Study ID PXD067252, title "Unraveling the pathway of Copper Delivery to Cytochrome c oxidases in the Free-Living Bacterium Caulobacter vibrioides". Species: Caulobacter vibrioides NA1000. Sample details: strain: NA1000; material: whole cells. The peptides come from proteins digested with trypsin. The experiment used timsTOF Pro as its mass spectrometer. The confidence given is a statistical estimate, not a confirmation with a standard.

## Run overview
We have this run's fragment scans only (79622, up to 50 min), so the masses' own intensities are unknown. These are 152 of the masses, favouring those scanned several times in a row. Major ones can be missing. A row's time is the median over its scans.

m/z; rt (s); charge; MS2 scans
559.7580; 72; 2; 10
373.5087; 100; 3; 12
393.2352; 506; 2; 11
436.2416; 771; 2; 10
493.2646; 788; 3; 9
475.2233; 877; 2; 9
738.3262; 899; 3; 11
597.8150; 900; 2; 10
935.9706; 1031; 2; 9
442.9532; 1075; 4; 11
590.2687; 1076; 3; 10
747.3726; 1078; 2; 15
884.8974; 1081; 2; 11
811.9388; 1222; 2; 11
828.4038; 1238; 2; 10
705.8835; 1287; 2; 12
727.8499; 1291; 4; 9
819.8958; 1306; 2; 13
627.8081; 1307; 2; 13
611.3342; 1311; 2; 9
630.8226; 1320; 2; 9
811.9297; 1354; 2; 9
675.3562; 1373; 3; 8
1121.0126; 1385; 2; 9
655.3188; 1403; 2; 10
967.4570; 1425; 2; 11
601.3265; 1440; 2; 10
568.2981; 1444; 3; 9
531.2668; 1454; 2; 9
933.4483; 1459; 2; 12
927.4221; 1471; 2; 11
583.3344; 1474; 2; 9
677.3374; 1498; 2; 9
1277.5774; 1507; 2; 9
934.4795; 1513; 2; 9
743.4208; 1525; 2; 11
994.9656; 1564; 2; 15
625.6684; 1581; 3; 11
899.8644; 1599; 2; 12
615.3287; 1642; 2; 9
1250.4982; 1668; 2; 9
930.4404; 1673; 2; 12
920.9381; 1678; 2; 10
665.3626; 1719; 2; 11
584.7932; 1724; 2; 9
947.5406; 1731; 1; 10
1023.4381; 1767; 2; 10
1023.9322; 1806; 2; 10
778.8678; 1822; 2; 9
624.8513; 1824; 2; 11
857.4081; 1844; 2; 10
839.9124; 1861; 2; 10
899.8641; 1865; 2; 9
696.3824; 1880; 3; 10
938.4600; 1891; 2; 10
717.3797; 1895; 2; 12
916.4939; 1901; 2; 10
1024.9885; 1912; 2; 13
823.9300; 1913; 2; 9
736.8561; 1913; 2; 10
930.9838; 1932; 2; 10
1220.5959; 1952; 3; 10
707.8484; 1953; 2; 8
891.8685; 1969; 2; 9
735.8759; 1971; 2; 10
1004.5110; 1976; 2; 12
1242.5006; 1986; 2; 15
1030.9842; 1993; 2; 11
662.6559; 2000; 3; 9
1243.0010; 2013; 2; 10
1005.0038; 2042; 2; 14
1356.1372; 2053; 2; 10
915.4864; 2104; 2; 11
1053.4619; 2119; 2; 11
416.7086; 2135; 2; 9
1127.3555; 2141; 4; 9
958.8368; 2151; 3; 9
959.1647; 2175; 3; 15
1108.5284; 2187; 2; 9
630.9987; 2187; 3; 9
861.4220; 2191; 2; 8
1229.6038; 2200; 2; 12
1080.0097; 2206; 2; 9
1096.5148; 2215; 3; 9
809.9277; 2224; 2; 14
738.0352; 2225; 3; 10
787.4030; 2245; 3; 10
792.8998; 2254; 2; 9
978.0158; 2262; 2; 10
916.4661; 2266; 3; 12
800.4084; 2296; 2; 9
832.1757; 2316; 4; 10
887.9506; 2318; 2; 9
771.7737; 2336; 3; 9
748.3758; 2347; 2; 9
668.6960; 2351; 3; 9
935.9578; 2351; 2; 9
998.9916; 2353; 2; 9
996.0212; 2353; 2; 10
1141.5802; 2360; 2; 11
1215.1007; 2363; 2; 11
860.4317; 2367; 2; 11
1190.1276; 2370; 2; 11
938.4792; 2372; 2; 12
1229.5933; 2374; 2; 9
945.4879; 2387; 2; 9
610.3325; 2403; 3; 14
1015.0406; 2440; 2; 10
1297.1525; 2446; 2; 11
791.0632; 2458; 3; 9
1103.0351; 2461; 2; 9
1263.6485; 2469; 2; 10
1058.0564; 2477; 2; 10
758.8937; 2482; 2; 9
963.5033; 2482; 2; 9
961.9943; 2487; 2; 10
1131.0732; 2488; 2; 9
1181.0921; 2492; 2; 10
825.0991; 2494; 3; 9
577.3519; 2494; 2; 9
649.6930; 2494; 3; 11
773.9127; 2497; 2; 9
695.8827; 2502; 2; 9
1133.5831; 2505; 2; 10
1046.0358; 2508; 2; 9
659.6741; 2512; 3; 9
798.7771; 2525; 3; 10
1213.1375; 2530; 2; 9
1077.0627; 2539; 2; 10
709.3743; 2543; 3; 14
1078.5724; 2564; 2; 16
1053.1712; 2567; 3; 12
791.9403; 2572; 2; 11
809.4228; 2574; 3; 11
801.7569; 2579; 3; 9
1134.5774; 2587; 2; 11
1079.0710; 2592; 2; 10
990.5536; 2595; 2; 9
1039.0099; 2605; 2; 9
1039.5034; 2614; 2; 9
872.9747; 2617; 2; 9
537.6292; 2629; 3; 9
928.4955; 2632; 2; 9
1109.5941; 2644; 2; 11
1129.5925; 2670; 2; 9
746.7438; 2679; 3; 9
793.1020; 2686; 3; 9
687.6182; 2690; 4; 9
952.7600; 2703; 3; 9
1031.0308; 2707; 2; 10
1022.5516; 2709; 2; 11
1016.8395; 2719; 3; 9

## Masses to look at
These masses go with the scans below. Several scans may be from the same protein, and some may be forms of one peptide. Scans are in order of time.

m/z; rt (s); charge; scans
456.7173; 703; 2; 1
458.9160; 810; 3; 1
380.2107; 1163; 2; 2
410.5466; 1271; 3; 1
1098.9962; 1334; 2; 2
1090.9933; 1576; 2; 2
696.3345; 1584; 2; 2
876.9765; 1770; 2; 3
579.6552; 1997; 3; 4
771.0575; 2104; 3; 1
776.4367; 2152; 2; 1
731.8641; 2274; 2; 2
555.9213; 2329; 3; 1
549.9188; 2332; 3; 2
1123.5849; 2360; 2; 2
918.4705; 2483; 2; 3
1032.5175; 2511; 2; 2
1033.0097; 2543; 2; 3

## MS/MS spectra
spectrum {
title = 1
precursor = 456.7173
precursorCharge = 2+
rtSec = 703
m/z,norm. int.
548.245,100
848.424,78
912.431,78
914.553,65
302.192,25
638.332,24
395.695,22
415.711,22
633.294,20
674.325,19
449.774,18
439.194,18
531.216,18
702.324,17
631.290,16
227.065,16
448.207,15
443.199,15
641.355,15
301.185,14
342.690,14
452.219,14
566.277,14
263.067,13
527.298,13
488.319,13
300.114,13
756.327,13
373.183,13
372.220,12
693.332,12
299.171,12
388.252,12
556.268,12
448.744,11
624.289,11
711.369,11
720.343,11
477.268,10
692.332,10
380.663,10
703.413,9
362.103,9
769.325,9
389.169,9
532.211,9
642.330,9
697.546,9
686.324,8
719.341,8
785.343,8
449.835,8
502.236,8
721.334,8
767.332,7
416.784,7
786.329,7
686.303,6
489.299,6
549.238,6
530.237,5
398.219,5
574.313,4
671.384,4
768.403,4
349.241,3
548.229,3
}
Suggested sequence: RFEDM(+15.99)AK 0.85
Protein: Aldehyde dehydrogenase (CCNA_00424, A0A0H3C6U9)
Explained peaks: 756.327 = y6, 548.245 = b4, 301.185 = y3-64, 530.237 = b4-18, 531.216 = b4-17, 702.324 = b6-64, 448.207 = precursor-17(2+)

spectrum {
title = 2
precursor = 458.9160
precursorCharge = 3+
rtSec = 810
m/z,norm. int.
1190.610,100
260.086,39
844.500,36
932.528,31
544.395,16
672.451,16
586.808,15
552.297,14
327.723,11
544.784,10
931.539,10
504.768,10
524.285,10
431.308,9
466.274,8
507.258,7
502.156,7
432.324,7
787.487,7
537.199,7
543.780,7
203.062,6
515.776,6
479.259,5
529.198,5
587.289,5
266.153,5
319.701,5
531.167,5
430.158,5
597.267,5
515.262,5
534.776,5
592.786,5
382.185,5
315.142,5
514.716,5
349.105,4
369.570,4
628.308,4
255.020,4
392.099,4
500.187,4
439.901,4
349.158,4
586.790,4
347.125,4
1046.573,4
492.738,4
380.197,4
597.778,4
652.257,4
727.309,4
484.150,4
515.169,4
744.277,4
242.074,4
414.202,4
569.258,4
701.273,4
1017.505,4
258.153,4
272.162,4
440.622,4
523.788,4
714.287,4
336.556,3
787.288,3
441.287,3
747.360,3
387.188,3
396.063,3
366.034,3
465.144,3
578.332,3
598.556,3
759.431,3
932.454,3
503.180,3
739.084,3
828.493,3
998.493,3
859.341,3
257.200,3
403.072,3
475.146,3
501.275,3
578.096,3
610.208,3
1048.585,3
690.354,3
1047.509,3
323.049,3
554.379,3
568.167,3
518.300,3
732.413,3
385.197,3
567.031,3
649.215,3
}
Suggested sequence: AISGDSGDQLKKR 0.99
Protein: AMP nucleosidase (amn, A0A0H3C461)
Explained peaks: 431.308 = y3, 544.395 = y4, 672.451 = y5, 787.487 = y6, 844.500 = y7, 931.539 = y8, 466.274 = y8(2+), 1046.573 = y9, 523.788 = y9(2+), 552.297 = y10(2+), 1190.610 = y11, 272.162 = b3, 515.262 = y9-17(2+), 543.780 = y10-17(2+), 586.808 = y11-18(2+), 587.289 = y11-17(2+), 414.202 = internal-GDQL

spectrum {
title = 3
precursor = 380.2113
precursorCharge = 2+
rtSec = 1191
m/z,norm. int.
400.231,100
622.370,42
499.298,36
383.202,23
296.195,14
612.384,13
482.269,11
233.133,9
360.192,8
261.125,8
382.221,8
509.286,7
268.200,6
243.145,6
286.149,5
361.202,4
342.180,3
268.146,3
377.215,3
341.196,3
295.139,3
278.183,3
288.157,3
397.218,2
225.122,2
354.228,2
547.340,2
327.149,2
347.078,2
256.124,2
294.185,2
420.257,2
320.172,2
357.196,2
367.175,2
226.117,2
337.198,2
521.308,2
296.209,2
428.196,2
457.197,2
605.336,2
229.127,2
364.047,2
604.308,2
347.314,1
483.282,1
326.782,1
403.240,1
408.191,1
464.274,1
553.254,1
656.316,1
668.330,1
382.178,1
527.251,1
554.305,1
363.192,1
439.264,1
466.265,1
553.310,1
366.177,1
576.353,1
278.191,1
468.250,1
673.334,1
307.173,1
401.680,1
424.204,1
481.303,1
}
Suggested sequence: M(+15.99)LVPGAR 0.95
Protein: Aldehyde dehydrogenase (CCNA_00424, A0A0H3C6U9)
Explained peaks: 400.231 = y4, 499.298 = y5, 612.384 = y6, 261.125 = b2, 360.192 = b3, 229.127 = y2-17, 286.149 = y3-17, 382.221 = y4-18, 383.202 = y4-17, 482.269 = y5-17, 296.195 = b3-64, 342.180 = b3-18, 521.308 = b6-64, 233.133 = a2, 226.117 = internal-PGA

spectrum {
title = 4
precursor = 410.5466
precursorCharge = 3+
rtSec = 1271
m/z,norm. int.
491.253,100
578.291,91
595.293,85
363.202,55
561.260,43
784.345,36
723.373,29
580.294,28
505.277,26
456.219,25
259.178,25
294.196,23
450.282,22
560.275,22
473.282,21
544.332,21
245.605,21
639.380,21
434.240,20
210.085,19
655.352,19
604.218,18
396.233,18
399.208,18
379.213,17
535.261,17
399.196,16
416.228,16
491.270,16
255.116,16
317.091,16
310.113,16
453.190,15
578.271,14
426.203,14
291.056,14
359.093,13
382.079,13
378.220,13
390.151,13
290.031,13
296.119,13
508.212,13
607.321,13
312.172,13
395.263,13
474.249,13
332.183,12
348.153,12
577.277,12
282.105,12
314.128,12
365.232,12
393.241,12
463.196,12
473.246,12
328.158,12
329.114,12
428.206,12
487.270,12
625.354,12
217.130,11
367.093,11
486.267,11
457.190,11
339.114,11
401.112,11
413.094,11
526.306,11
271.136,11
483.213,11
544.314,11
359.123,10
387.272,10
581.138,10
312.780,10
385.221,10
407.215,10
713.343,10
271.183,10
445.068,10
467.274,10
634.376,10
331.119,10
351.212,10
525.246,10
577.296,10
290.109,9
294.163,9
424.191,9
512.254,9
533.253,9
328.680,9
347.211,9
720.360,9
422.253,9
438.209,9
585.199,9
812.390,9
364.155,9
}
Suggested sequence: KAFASFSQTSR 0.99
Protein: Aldehyde dehydrogenase (CCNA_00424, A0A0H3C6U9)
Explained peaks: 363.202 = y3, 491.253 = y4, 578.291 = y5, 812.390 = y7, 347.211 = b3, 505.277 = b5, 473.246 = y4-18, 560.275 = y5-18, 561.260 = y5-17, 487.270 = b5-18

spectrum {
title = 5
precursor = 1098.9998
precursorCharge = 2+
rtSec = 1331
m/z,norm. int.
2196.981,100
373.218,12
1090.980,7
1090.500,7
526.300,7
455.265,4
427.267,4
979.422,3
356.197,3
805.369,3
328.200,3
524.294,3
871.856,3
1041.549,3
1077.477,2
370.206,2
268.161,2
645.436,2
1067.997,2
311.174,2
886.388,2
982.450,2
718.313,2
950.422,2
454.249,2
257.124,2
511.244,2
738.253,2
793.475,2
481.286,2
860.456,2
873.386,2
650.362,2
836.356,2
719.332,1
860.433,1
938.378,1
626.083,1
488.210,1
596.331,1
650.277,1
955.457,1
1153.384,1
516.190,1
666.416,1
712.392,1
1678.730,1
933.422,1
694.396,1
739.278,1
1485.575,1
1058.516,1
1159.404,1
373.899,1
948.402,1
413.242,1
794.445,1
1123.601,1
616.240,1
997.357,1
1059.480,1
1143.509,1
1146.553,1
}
Suggested sequence: AVAGGVASVM(+15.99)M(+15.99)NSGQSC(+57.02)NAPTR 0.90
Protein: Aldehyde dehydrogenase (CCNA_00424, A0A0H3C6U9)
Explained peaks: 373.218 = y3, 805.369 = y7, 933.422 = y8, 1077.477 = y10, 1485.575 = y13, 836.356 = y15(2+), 871.856 = y16(2+), 356.197 = b5, 455.265 = b6, 526.300 = b7, 712.392 = b9, 1059.480 = y10-18, 1678.730 = y16-64, 694.396 = b9-18, 328.200 = a5, 427.267 = a6, 1090.500 = precursor-17(2+), 2196.981 = precursor

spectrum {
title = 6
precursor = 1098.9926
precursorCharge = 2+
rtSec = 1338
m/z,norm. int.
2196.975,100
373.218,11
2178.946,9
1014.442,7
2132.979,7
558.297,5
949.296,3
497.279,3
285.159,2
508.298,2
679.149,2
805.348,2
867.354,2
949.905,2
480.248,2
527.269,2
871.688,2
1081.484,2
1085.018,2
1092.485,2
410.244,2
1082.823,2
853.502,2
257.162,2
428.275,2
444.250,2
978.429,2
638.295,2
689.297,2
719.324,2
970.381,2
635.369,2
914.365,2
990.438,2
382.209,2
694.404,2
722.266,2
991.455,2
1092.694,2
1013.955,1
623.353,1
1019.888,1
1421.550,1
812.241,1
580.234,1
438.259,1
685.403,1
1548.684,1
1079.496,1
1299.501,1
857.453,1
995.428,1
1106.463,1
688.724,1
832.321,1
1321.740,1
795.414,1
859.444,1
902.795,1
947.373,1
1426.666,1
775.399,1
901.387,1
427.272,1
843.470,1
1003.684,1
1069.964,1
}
Suggested sequence: AVGGGIASVM(+15.99)M(+15.99)NSGQSC(+57.02)NAPTR 0.90
Protein: a variant or close relative of Aldehyde dehydrogenase (CCNA_00424, A0A0H3C6U9)
Explained peaks: 373.218 = y3, 444.250 = y4, 558.297 = y5, 805.348 = y7, 990.438 = y9, 1013.955 = y20(2+), 285.159 = b4, 859.444 = b10, 508.298 = b7-18, 257.162 = a4, 2196.975 = precursor

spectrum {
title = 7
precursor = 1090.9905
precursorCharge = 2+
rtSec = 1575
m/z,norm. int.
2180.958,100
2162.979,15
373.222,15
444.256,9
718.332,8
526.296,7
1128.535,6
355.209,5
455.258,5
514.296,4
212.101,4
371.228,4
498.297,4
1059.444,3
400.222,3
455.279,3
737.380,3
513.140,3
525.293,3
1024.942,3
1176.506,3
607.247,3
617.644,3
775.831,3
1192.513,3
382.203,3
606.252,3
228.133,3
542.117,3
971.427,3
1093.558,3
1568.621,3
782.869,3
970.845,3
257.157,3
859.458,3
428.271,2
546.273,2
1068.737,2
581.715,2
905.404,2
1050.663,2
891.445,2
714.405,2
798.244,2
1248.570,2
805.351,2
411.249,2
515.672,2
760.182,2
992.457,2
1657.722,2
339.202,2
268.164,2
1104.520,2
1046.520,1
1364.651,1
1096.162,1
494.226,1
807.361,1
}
Suggested sequence: AVGGGIASVM(+15.99)MNSGQSC(+57.02)NAPTR 0.50 or AVGGGIASVMM(+15.99)NSGQSC(+57.02)NAPTR 0.35
The peaks do not settle the modification site.
Protein: a variant or close relative of Aldehyde dehydrogenase (CCNA_00424, A0A0H3C6U9)
Explained peaks under the best match: 373.222 = y3, 444.256 = y4, 718.332 = y6, 805.351 = y7, 228.133 = b3, 455.258 = b6, 526.296 = b7, 1104.520 = b12, 1248.570 = b14, 355.209 = y3-18, 1059.444 = y10-18, 775.831 = y14-18(2+), 371.228 = internal-IASV

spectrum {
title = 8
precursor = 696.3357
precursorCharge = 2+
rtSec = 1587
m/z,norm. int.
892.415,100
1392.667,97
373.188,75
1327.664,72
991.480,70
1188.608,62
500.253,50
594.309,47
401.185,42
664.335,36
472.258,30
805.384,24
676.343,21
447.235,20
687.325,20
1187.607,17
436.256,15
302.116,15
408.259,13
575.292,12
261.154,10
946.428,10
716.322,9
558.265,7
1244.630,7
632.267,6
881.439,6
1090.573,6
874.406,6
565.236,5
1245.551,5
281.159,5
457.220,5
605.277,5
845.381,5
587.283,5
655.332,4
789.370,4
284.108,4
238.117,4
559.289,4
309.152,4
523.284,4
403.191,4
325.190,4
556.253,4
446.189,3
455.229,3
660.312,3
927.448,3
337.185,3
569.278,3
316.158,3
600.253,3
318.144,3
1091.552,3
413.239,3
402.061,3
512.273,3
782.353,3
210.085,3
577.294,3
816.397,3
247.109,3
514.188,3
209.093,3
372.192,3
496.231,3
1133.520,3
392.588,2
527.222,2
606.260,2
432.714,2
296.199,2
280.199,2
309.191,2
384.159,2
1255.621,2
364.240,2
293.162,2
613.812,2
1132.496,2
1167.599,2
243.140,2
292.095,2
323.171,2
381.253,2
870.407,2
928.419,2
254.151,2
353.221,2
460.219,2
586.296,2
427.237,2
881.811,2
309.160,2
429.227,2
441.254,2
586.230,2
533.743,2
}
Suggested sequence: M(+15.99)GPVVSETQWNK 0.99
Protein: Aldehyde dehydrogenase (CCNA_00424, A0A0H3C6U9)
Explained peaks: 261.154 = y2, 447.235 = y3, 575.292 = y4, 676.343 = y5, 805.384 = y6, 403.191 = y6(2+), 892.415 = y7, 991.480 = y8, 1187.607 = y10, 594.309 = y10(2+), 1244.630 = y11, 302.116 = b3, 401.185 = b4, 500.253 = b5, 587.283 = b6, 716.322 = b7, 1245.551 = b11, 429.227 = y3-18, 558.265 = y4-17, 874.406 = y7-18, 613.812 = y11-18(2+), 238.117 = b3-64, 284.108 = b3-18, 337.185 = b4-64, 436.256 = b5-64, 523.284 = b6-64, 569.278 = b6-18, 881.439 = b9-64, 928.419 = b9-17, 373.188 = a4, 472.258 = a5, 559.289 = a6, 664.335 = precursor-64(2+), 687.325 = precursor-18(2+), 254.151 = internal-GPV, 296.199 = internal-PVV, 353.221 = internal-GPVV, 446.189 = internal-SETQ, 512.273 = internal-PVVSE

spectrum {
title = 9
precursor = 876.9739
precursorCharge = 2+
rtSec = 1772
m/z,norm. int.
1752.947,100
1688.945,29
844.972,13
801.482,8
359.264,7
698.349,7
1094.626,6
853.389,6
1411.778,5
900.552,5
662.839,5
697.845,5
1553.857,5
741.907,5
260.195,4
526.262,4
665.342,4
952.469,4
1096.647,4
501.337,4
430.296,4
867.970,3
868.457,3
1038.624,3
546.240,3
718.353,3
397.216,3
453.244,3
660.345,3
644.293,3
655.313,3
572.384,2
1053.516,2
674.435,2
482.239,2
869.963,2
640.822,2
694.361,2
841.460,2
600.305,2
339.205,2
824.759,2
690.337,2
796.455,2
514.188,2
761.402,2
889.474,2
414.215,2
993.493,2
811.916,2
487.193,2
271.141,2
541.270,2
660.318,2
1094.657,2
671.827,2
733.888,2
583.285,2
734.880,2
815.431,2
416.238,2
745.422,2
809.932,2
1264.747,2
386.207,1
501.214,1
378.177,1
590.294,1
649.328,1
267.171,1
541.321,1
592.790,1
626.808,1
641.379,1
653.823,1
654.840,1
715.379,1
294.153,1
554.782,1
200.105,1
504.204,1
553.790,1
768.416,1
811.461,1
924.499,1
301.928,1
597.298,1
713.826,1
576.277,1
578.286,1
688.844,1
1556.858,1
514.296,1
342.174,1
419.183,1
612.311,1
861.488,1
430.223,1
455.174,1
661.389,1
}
Suggested sequence: AQAAM(+15.99)GIGHVQTAAAVLK 0.99
Protein: Aldehyde dehydrogenase (CCNA_00424, A0A0H3C6U9)
Explained peaks: 260.195 = y2, 359.264 = y3, 430.296 = y4, 501.337 = y5, 572.384 = y6, 801.482 = y8, 900.552 = y9, 1094.626 = y11, 1264.747 = y13, 1411.778 = y14, 741.907 = y15(2+), 1553.857 = y16, 841.460 = y17(2+), 200.105 = b2, 271.141 = b3, 342.174 = b4, 546.240 = b6, 853.389 = b9, 952.469 = b10, 626.808 = b13(2+), 697.845 = b15(2+), 768.416 = y16-18(2+), 653.823 = b14-17(2+), 688.844 = b15-18(2+), 844.972 = precursor-64(2+), 867.970 = precursor-18(2+), 868.457 = precursor-17(2+), 1752.947 = precursor, 698.349 = b15(2+)+i

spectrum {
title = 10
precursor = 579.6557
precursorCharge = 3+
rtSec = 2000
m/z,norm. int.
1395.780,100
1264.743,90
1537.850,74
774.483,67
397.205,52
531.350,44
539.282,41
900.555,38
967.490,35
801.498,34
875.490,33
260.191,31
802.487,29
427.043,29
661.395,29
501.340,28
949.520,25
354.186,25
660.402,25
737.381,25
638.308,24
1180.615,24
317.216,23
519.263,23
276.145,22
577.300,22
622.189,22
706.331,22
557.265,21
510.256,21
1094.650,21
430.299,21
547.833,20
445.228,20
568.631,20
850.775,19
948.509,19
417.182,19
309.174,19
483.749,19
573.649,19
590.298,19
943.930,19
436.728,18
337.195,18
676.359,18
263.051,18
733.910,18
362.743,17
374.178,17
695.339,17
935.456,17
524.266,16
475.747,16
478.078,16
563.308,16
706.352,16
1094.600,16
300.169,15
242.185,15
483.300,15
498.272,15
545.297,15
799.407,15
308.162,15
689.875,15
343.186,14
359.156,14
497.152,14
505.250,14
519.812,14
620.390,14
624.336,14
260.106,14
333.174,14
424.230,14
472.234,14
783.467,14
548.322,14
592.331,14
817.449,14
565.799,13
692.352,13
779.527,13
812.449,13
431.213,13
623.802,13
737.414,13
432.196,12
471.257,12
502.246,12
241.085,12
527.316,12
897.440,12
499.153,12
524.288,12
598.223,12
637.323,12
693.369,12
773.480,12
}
Relative to scan 9, the neutral mass is about 15.99 Da lighter. The peaks in common include scan 9's y4, y5, y8, y9, y11 and y13. Shifted by that mass, divided by the ion's charge: that scan's y14 to 1395.780, y15(2+) to 733.910, y16 to 1537.850.
Suggested sequence: AQAAMGIGHVQTAAAVLK 0.99
Protein: Aldehyde dehydrogenase (CCNA_00424, A0A0H3C6U9)
Explained peaks: 430.299 = y4, 501.340 = y5, 801.498 = y8, 900.555 = y9, 1094.650 = y11, 1264.743 = y13, 1395.780 = y14, 733.910 = y15(2+), 1537.850 = y16, 242.185 = y2-18, 783.467 = y8-18, 689.875 = y14-17(2+), 573.649 = precursor-18(3+), 260.106 = internal-AMG

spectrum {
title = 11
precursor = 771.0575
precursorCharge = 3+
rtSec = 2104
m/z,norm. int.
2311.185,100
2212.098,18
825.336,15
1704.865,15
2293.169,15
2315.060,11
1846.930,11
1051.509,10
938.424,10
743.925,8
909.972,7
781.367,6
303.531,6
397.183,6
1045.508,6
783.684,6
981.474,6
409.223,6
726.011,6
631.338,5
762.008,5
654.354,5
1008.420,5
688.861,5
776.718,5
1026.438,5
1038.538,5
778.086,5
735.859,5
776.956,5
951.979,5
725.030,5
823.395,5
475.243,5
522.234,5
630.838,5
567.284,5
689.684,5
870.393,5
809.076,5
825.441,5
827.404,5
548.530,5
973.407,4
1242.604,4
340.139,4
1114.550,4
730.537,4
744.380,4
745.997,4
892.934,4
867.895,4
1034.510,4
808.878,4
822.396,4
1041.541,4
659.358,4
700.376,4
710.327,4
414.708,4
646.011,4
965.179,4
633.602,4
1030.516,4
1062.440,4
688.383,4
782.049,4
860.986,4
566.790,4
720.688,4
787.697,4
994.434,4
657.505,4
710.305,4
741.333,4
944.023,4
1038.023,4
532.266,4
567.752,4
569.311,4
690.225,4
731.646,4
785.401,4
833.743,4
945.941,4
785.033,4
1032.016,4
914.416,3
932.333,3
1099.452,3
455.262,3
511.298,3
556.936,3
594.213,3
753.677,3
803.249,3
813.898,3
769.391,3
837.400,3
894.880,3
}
Suggested sequence: VHQELGGKSPNIILDDADFSR 0.90
Protein: Aldehyde dehydrogenase (CCNA_00424, A0A0H3C6U9)
Explained peaks: 409.223 = y3, 710.305 = y6, 825.336 = y7, 938.424 = y8, 1051.509 = y9, 1704.865 = y16, 1038.023 = y19(2+), 2212.098 = y20, 630.838 = b12(2+), 743.925 = b14(2+), 951.979 = b18(2+), 631.338 = b12(2+)+i

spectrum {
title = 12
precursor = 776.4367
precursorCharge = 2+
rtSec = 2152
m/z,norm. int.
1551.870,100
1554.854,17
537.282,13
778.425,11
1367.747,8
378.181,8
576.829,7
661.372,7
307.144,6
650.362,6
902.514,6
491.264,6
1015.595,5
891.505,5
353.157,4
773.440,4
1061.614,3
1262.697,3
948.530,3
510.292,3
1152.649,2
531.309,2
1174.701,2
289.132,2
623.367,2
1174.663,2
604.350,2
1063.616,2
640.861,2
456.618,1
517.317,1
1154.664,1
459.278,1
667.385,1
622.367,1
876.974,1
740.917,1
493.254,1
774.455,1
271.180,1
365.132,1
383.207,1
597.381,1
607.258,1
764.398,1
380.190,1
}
Suggested sequence: AISQHLQIGILAC(+57.02)K 0.99
Protein: AMP nucleosidase (amn, A0A0H3C461)
Explained peaks: 307.144 = y2, 378.181 = y3, 491.264 = y4, 604.350 = y5, 661.372 = y6, 774.455 = y7, 902.514 = y8, 1015.595 = y9, 1152.649 = y10, 576.829 = y10(2+), 640.861 = y11(2+), 1367.747 = y12, 740.917 = y13(2+), 537.282 = b5, 650.362 = b6, 778.425 = b7, 891.505 = b8, 948.530 = b9, 1061.614 = b10, 531.309 = b10(2+), 1174.701 = b11, 623.367 = b12(2+), 289.132 = y2-18, 622.367 = a6, 1551.870 = precursor, 353.157 = internal-SQH

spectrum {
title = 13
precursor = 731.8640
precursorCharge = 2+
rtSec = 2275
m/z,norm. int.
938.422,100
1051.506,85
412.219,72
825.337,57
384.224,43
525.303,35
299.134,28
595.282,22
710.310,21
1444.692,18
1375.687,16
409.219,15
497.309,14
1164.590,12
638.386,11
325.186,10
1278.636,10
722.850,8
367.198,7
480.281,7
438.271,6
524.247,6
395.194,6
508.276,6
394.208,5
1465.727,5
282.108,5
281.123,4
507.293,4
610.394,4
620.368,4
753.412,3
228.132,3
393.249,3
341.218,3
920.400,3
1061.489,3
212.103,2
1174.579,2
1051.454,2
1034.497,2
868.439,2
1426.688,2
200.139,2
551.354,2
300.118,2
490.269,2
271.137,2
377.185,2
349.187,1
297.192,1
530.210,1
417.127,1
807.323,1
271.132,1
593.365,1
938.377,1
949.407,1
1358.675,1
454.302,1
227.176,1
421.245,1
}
Relative to scan 11, the neutral mass is about 848.44 Da lighter. Shared peaks include scan 11's y3, y6, y7, y8 and y9.
Suggested sequence: SPNIILDDADFSR 0.99
Protein: Aldehyde dehydrogenase (CCNA_00424, A0A0H3C6U9)
Explained peaks: 409.219 = y3, 524.247 = y4, 595.282 = y5, 710.310 = y6, 825.337 = y7, 938.422 = y8, 1051.506 = y9, 1164.590 = y10, 1278.636 = y11, 1375.687 = y12, 299.134 = b3, 412.219 = b4, 525.303 = b5, 638.386 = b6, 753.412 = b7, 868.439 = b8, 807.323 = y7-18, 281.123 = b3-18, 282.108 = b3-17, 394.208 = b4-18, 395.194 = b4-17, 507.293 = b5-18, 508.276 = b5-17, 271.137 = a3, 384.224 = a4, 497.309 = a5, 610.394 = a6, 722.850 = precursor-18(2+), 200.139 = internal-NI-28, 212.103 = internal-PN, 227.176 = internal-II, 228.132 = internal-NI, 325.186 = internal-PNI, 341.218 = internal-NII, 417.127 = internal-DDAD, 438.271 = internal-PNII, 454.302 = internal-NIIL, 551.354 = internal-PNIIL

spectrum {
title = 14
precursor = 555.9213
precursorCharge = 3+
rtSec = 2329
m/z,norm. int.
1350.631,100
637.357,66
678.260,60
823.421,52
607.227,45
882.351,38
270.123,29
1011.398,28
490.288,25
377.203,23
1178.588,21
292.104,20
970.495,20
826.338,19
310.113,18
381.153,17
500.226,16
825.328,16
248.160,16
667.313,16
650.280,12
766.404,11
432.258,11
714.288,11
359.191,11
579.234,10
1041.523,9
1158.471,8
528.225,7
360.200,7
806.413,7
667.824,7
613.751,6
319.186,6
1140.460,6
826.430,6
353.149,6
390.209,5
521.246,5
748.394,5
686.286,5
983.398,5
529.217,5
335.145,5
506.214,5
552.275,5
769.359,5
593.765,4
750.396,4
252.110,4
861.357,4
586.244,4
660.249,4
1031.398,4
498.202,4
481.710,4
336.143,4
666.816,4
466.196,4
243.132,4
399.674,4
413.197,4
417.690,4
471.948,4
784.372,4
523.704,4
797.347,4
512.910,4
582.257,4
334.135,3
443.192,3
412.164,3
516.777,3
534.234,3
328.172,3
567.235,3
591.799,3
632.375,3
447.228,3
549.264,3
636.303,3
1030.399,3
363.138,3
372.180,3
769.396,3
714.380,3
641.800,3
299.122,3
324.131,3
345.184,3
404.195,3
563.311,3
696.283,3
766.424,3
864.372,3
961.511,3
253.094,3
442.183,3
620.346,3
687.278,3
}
Suggested sequence: EWGDHAFGEFLETK 0.99
Protein: Aldehyde dehydrogenase (CCNA_00424, A0A0H3C6U9)
Explained peaks: 248.160 = y2, 377.203 = y3, 490.288 = y4, 637.357 = y5, 319.186 = y5(2+), 766.404 = y6, 823.421 = y7, 970.495 = y8, 1041.523 = y9, 1178.588 = y10, 1350.631 = y12, 512.910 = y13(3+), 696.283 = b6, 359.191 = y3-18, 748.394 = y6-18, 666.816 = y12-18(2+), 667.313 = y12-17(2+), 607.227 = b5-18, 678.260 = b6-18, 825.328 = b7-18, 882.351 = b8-18, 1011.398 = b9-18, 1158.471 = b10-18, 243.132 = internal-LE, 253.094 = internal-DH, 310.113 = internal-GDH, 324.131 = internal-DHA, 381.153 = internal-GDHA, 413.197 = internal-HAFG, 447.228 = internal-GEFL

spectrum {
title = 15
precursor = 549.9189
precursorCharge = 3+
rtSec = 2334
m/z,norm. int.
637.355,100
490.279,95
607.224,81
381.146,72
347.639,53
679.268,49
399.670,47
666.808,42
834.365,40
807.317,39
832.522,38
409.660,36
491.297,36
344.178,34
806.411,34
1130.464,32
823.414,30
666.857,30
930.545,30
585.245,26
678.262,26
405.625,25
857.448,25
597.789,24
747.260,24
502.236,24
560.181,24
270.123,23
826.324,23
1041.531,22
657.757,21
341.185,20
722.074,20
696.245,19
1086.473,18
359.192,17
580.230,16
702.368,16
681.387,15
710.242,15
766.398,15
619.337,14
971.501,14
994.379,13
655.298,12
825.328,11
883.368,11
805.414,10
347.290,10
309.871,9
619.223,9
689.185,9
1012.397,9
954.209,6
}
Compared with scan 14, this peptide measures about 18.01 Da lighter. The peaks in common include that scan's y4, y5, y6, y7 and y9. Moved by the same mass: scan 14's b6 to 678.262.
Suggested sequence: EWGD(-18.01)HAFGEFLETK 0.80
Protein: Aldehyde dehydrogenase (CCNA_00424, A0A0H3C6U9), if the peptide is right
Explained peaks: 490.279 = y4, 637.355 = y5, 766.398 = y6, 823.414 = y7, 1041.531 = y9, 666.808 = y12(2+), 607.224 = b5, 678.262 = b6, 825.328 = b7, 359.192 = y3-18, 619.337 = y5-18, 805.414 = y7-18, 807.317 = b7-18, 344.178 = internal-LET

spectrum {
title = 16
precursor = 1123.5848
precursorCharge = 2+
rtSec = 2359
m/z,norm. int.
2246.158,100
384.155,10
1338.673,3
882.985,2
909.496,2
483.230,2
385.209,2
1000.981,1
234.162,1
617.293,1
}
Suggested sequence: GYYVKPTVFANVTNEMTIAK 0.60
Protein: Aldehyde dehydrogenase (CCNA_00424, A0A0H3C6U9), if the peptide is right
Explained peaks: 1338.673 = y12, 384.155 = b3, 483.230 = b4, 2246.158 = precursor

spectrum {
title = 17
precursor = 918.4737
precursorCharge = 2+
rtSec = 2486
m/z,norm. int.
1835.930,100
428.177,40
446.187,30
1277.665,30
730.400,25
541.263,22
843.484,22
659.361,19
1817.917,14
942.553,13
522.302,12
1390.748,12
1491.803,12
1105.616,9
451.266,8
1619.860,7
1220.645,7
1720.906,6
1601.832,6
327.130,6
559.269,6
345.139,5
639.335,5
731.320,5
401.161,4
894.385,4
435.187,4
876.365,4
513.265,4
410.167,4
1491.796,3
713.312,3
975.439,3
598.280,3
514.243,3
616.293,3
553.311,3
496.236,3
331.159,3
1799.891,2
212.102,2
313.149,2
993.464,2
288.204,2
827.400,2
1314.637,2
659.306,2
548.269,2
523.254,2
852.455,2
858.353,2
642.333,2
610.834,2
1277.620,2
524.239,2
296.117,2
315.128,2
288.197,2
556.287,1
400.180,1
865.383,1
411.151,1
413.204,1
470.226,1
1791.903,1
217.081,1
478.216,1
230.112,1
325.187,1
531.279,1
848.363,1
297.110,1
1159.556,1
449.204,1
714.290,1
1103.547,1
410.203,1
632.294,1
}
Suggested sequence: DTQTIGDYVLAHAYLR 0.99
Protein: AMP nucleosidase (amn, A0A0H3C461)
Explained peaks: 288.204 = y2, 451.266 = y3, 522.302 = y4, 659.361 = y5, 730.400 = y6, 843.484 = y7, 942.553 = y8, 1105.616 = y9, 553.311 = y9(2+), 1220.645 = y10, 1277.665 = y11, 639.335 = y11(2+), 1390.748 = y12, 1491.796 = y13, 1619.860 = y14, 1720.906 = y15, 217.081 = b2, 345.139 = b3, 446.187 = b4, 559.269 = b5, 616.293 = b6, 731.320 = b7, 894.385 = b8, 993.464 = b9, 1314.637 = b12, 642.333 = y5-17, 1601.832 = y14-18, 327.130 = b3-18, 428.177 = b4-18, 541.263 = b5-18, 598.280 = b6-18, 713.312 = b7-18, 714.290 = b7-17, 876.365 = b8-18, 975.439 = b9-18, 1159.556 = b11-18, 531.279 = a5, 1835.930 = precursor, 212.102 = internal-TQ-18, 230.112 = internal-TQ, 313.149 = internal-TQT-18, 331.159 = internal-TQT, 435.187 = internal-GDYV, 449.204 = internal-IGDY

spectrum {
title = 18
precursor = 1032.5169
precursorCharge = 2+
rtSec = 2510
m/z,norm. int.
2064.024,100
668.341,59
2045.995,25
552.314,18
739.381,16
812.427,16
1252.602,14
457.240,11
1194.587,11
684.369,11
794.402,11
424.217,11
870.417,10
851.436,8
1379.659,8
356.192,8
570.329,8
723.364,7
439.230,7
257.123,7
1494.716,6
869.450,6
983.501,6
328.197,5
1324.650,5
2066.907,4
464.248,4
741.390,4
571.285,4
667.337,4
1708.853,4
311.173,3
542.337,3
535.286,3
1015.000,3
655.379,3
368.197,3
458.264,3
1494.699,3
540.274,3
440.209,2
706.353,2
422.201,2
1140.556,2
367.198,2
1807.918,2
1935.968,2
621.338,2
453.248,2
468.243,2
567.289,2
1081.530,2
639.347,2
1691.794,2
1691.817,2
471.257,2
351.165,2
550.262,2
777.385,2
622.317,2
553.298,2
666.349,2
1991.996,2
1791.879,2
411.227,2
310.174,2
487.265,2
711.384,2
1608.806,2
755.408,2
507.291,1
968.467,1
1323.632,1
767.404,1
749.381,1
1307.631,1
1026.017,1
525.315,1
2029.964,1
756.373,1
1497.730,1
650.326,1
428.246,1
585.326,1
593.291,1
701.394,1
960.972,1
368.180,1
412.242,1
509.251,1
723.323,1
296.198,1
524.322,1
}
Suggested sequence: AGQVTLNGAGPDLMAPFGGYK 0.99
Protein: Aldehyde dehydrogenase (CCNA_00424, A0A0H3C6U9)
Explained peaks: 310.174 = y2, 367.198 = y3, 424.217 = y4, 571.285 = y5, 668.341 = y6, 739.381 = y7, 870.417 = y8, 983.501 = y9, 1252.602 = y12, 1323.632 = y13, 1494.699 = y15, 1708.853 = y17, 1807.918 = y18, 1935.968 = y19, 257.123 = b3, 356.192 = b4, 457.240 = b5, 570.329 = b6, 684.369 = b7, 741.390 = b8, 812.427 = b9, 869.450 = b10, 1081.530 = b12, 1691.817 = y17-17, 439.230 = b5-18, 440.209 = b5-17, 552.314 = b6-18, 553.298 = b6-17, 666.349 = b7-18, 667.337 = b7-17, 851.436 = b10-18, 1307.631 = b14-18, 1379.659 = b15-17, 328.197 = a4, 2064.024 = precursor

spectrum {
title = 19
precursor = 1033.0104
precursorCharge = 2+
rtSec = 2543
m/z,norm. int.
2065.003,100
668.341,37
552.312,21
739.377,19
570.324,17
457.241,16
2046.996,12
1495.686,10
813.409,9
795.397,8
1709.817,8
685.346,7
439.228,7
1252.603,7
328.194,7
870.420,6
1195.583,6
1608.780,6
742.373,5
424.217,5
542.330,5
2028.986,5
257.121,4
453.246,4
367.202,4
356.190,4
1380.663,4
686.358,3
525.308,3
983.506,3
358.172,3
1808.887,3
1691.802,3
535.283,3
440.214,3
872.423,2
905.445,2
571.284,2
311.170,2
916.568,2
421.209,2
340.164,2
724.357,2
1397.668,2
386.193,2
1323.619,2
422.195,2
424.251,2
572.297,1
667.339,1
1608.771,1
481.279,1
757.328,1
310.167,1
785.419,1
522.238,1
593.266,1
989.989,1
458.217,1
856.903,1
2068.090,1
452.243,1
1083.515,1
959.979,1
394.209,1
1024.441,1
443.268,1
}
Relative to scan 18, this peptide measures about 0.99 Da heavier. Recurring here: that scan's y3, y4, y5, y6, y7, y9, y12 and y13. Shifted by that mass: that scan's b7 to 685.346, b8 to 742.373, b9 to 813.409, b10 to 870.420, y15 to 1495.686.
Suggested sequence: AGQVTLN(+0.98)GAGPDLMAPFGGYK 0.99
Protein: Aldehyde dehydrogenase (CCNA_00424, A0A0H3C6U9)
Explained peaks: 367.202 = y3, 424.217 = y4, 571.284 = y5, 668.341 = y6, 739.377 = y7, 983.506 = y9, 1252.603 = y12, 1323.619 = y13, 1380.663 = y14, 1495.686 = y15, 1608.771 = y16, 1709.817 = y17, 1808.887 = y18, 257.121 = b3, 356.190 = b4, 457.241 = b5, 570.324 = b6, 685.346 = b7, 742.373 = b8, 813.409 = b9, 870.420 = b10, 1195.583 = b13, 1397.668 = b15, 1691.802 = y17-18, 959.979 = y19-18(2+), 439.228 = b5-18, 440.214 = b5-17, 552.312 = b6-18, 667.339 = b7-18, 724.357 = b8-18, 795.397 = b9-18, 542.330 = a6, 785.419 = a9, 2065.003 = precursor, 522.238 = internal-PFGGY

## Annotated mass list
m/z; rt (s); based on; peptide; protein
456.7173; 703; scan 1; RFEDM(+15.99)AK; Aldehyde dehydrogenase (A0A0H3C6U9)
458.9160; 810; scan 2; AISGDSGDQLKKR; amn
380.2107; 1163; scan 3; M(+15.99)LVPGAR; Aldehyde dehydrogenase (A0A0H3C6U9)
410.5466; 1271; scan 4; KAFASFSQTSR; Aldehyde dehydrogenase (A0A0H3C6U9)
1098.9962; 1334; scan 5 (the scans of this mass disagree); AVAGGVASVM(+15.99)M(+15.99)NSGQSC(+57.02)NAPTR; Aldehyde dehydrogenase (A0A0H3C6U9)
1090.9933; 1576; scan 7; AVGGGIASVM(+15.99)MNSGQSC(+57.02)NAPTR (site uncertain); a variant or close relative of Aldehyde dehydrogenase (A0A0H3C6U9)
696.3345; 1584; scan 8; M(+15.99)GPVVSETQWNK; Aldehyde dehydrogenase (A0A0H3C6U9)
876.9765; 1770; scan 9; AQAAM(+15.99)GIGHVQTAAAVLK; Aldehyde dehydrogenase (A0A0H3C6U9)
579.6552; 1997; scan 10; AQAAMGIGHVQTAAAVLK; Aldehyde dehydrogenase (A0A0H3C6U9)
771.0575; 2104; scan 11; VHQELGGKSPNIILDDADFSR; Aldehyde dehydrogenase (A0A0H3C6U9)
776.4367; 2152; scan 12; AISQHLQIGILAC(+57.02)K; amn
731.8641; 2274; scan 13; SPNIILDDADFSR; Aldehyde dehydrogenase (A0A0H3C6U9)
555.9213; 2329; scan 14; EWGDHAFGEFLETK; Aldehyde dehydrogenase (A0A0H3C6U9)
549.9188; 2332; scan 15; EWGD(-18.01)HAFGEFLETK (uncertain); Aldehyde dehydrogenase (A0A0H3C6U9), if the peptide is right
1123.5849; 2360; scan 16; GYYVKPTVFANVTNEMTIAK (uncertain); Aldehyde dehydrogenase (A0A0H3C6U9), if the peptide is right
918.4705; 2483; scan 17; DTQTIGDYVLAHAYLR; amn
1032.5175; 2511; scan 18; AGQVTLNGAGPDLMAPFGGYK; Aldehyde dehydrogenase (A0A0H3C6U9)
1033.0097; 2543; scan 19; AGQVTLN(+0.98)GAGPDLMAPFGGYK; Aldehyde dehydrogenase (A0A0H3C6U9)

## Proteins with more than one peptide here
- Scans 1, 3, 4, 5, 6, 7, 8, 9, 10, 11, 13, 14, 18 and 19: 11 peptides of Aldehyde dehydrogenase (CCNA_00424, A0A0H3C6U9) or of its close relatives. Scans 15 and 16 may belong here too.
- Scans 2, 12 and 17: 3 peptides of AMP nucleosidase (amn, A0A0H3C461). These scans cover residues 311-326, 357-369 and 448-461 of its 484 residues.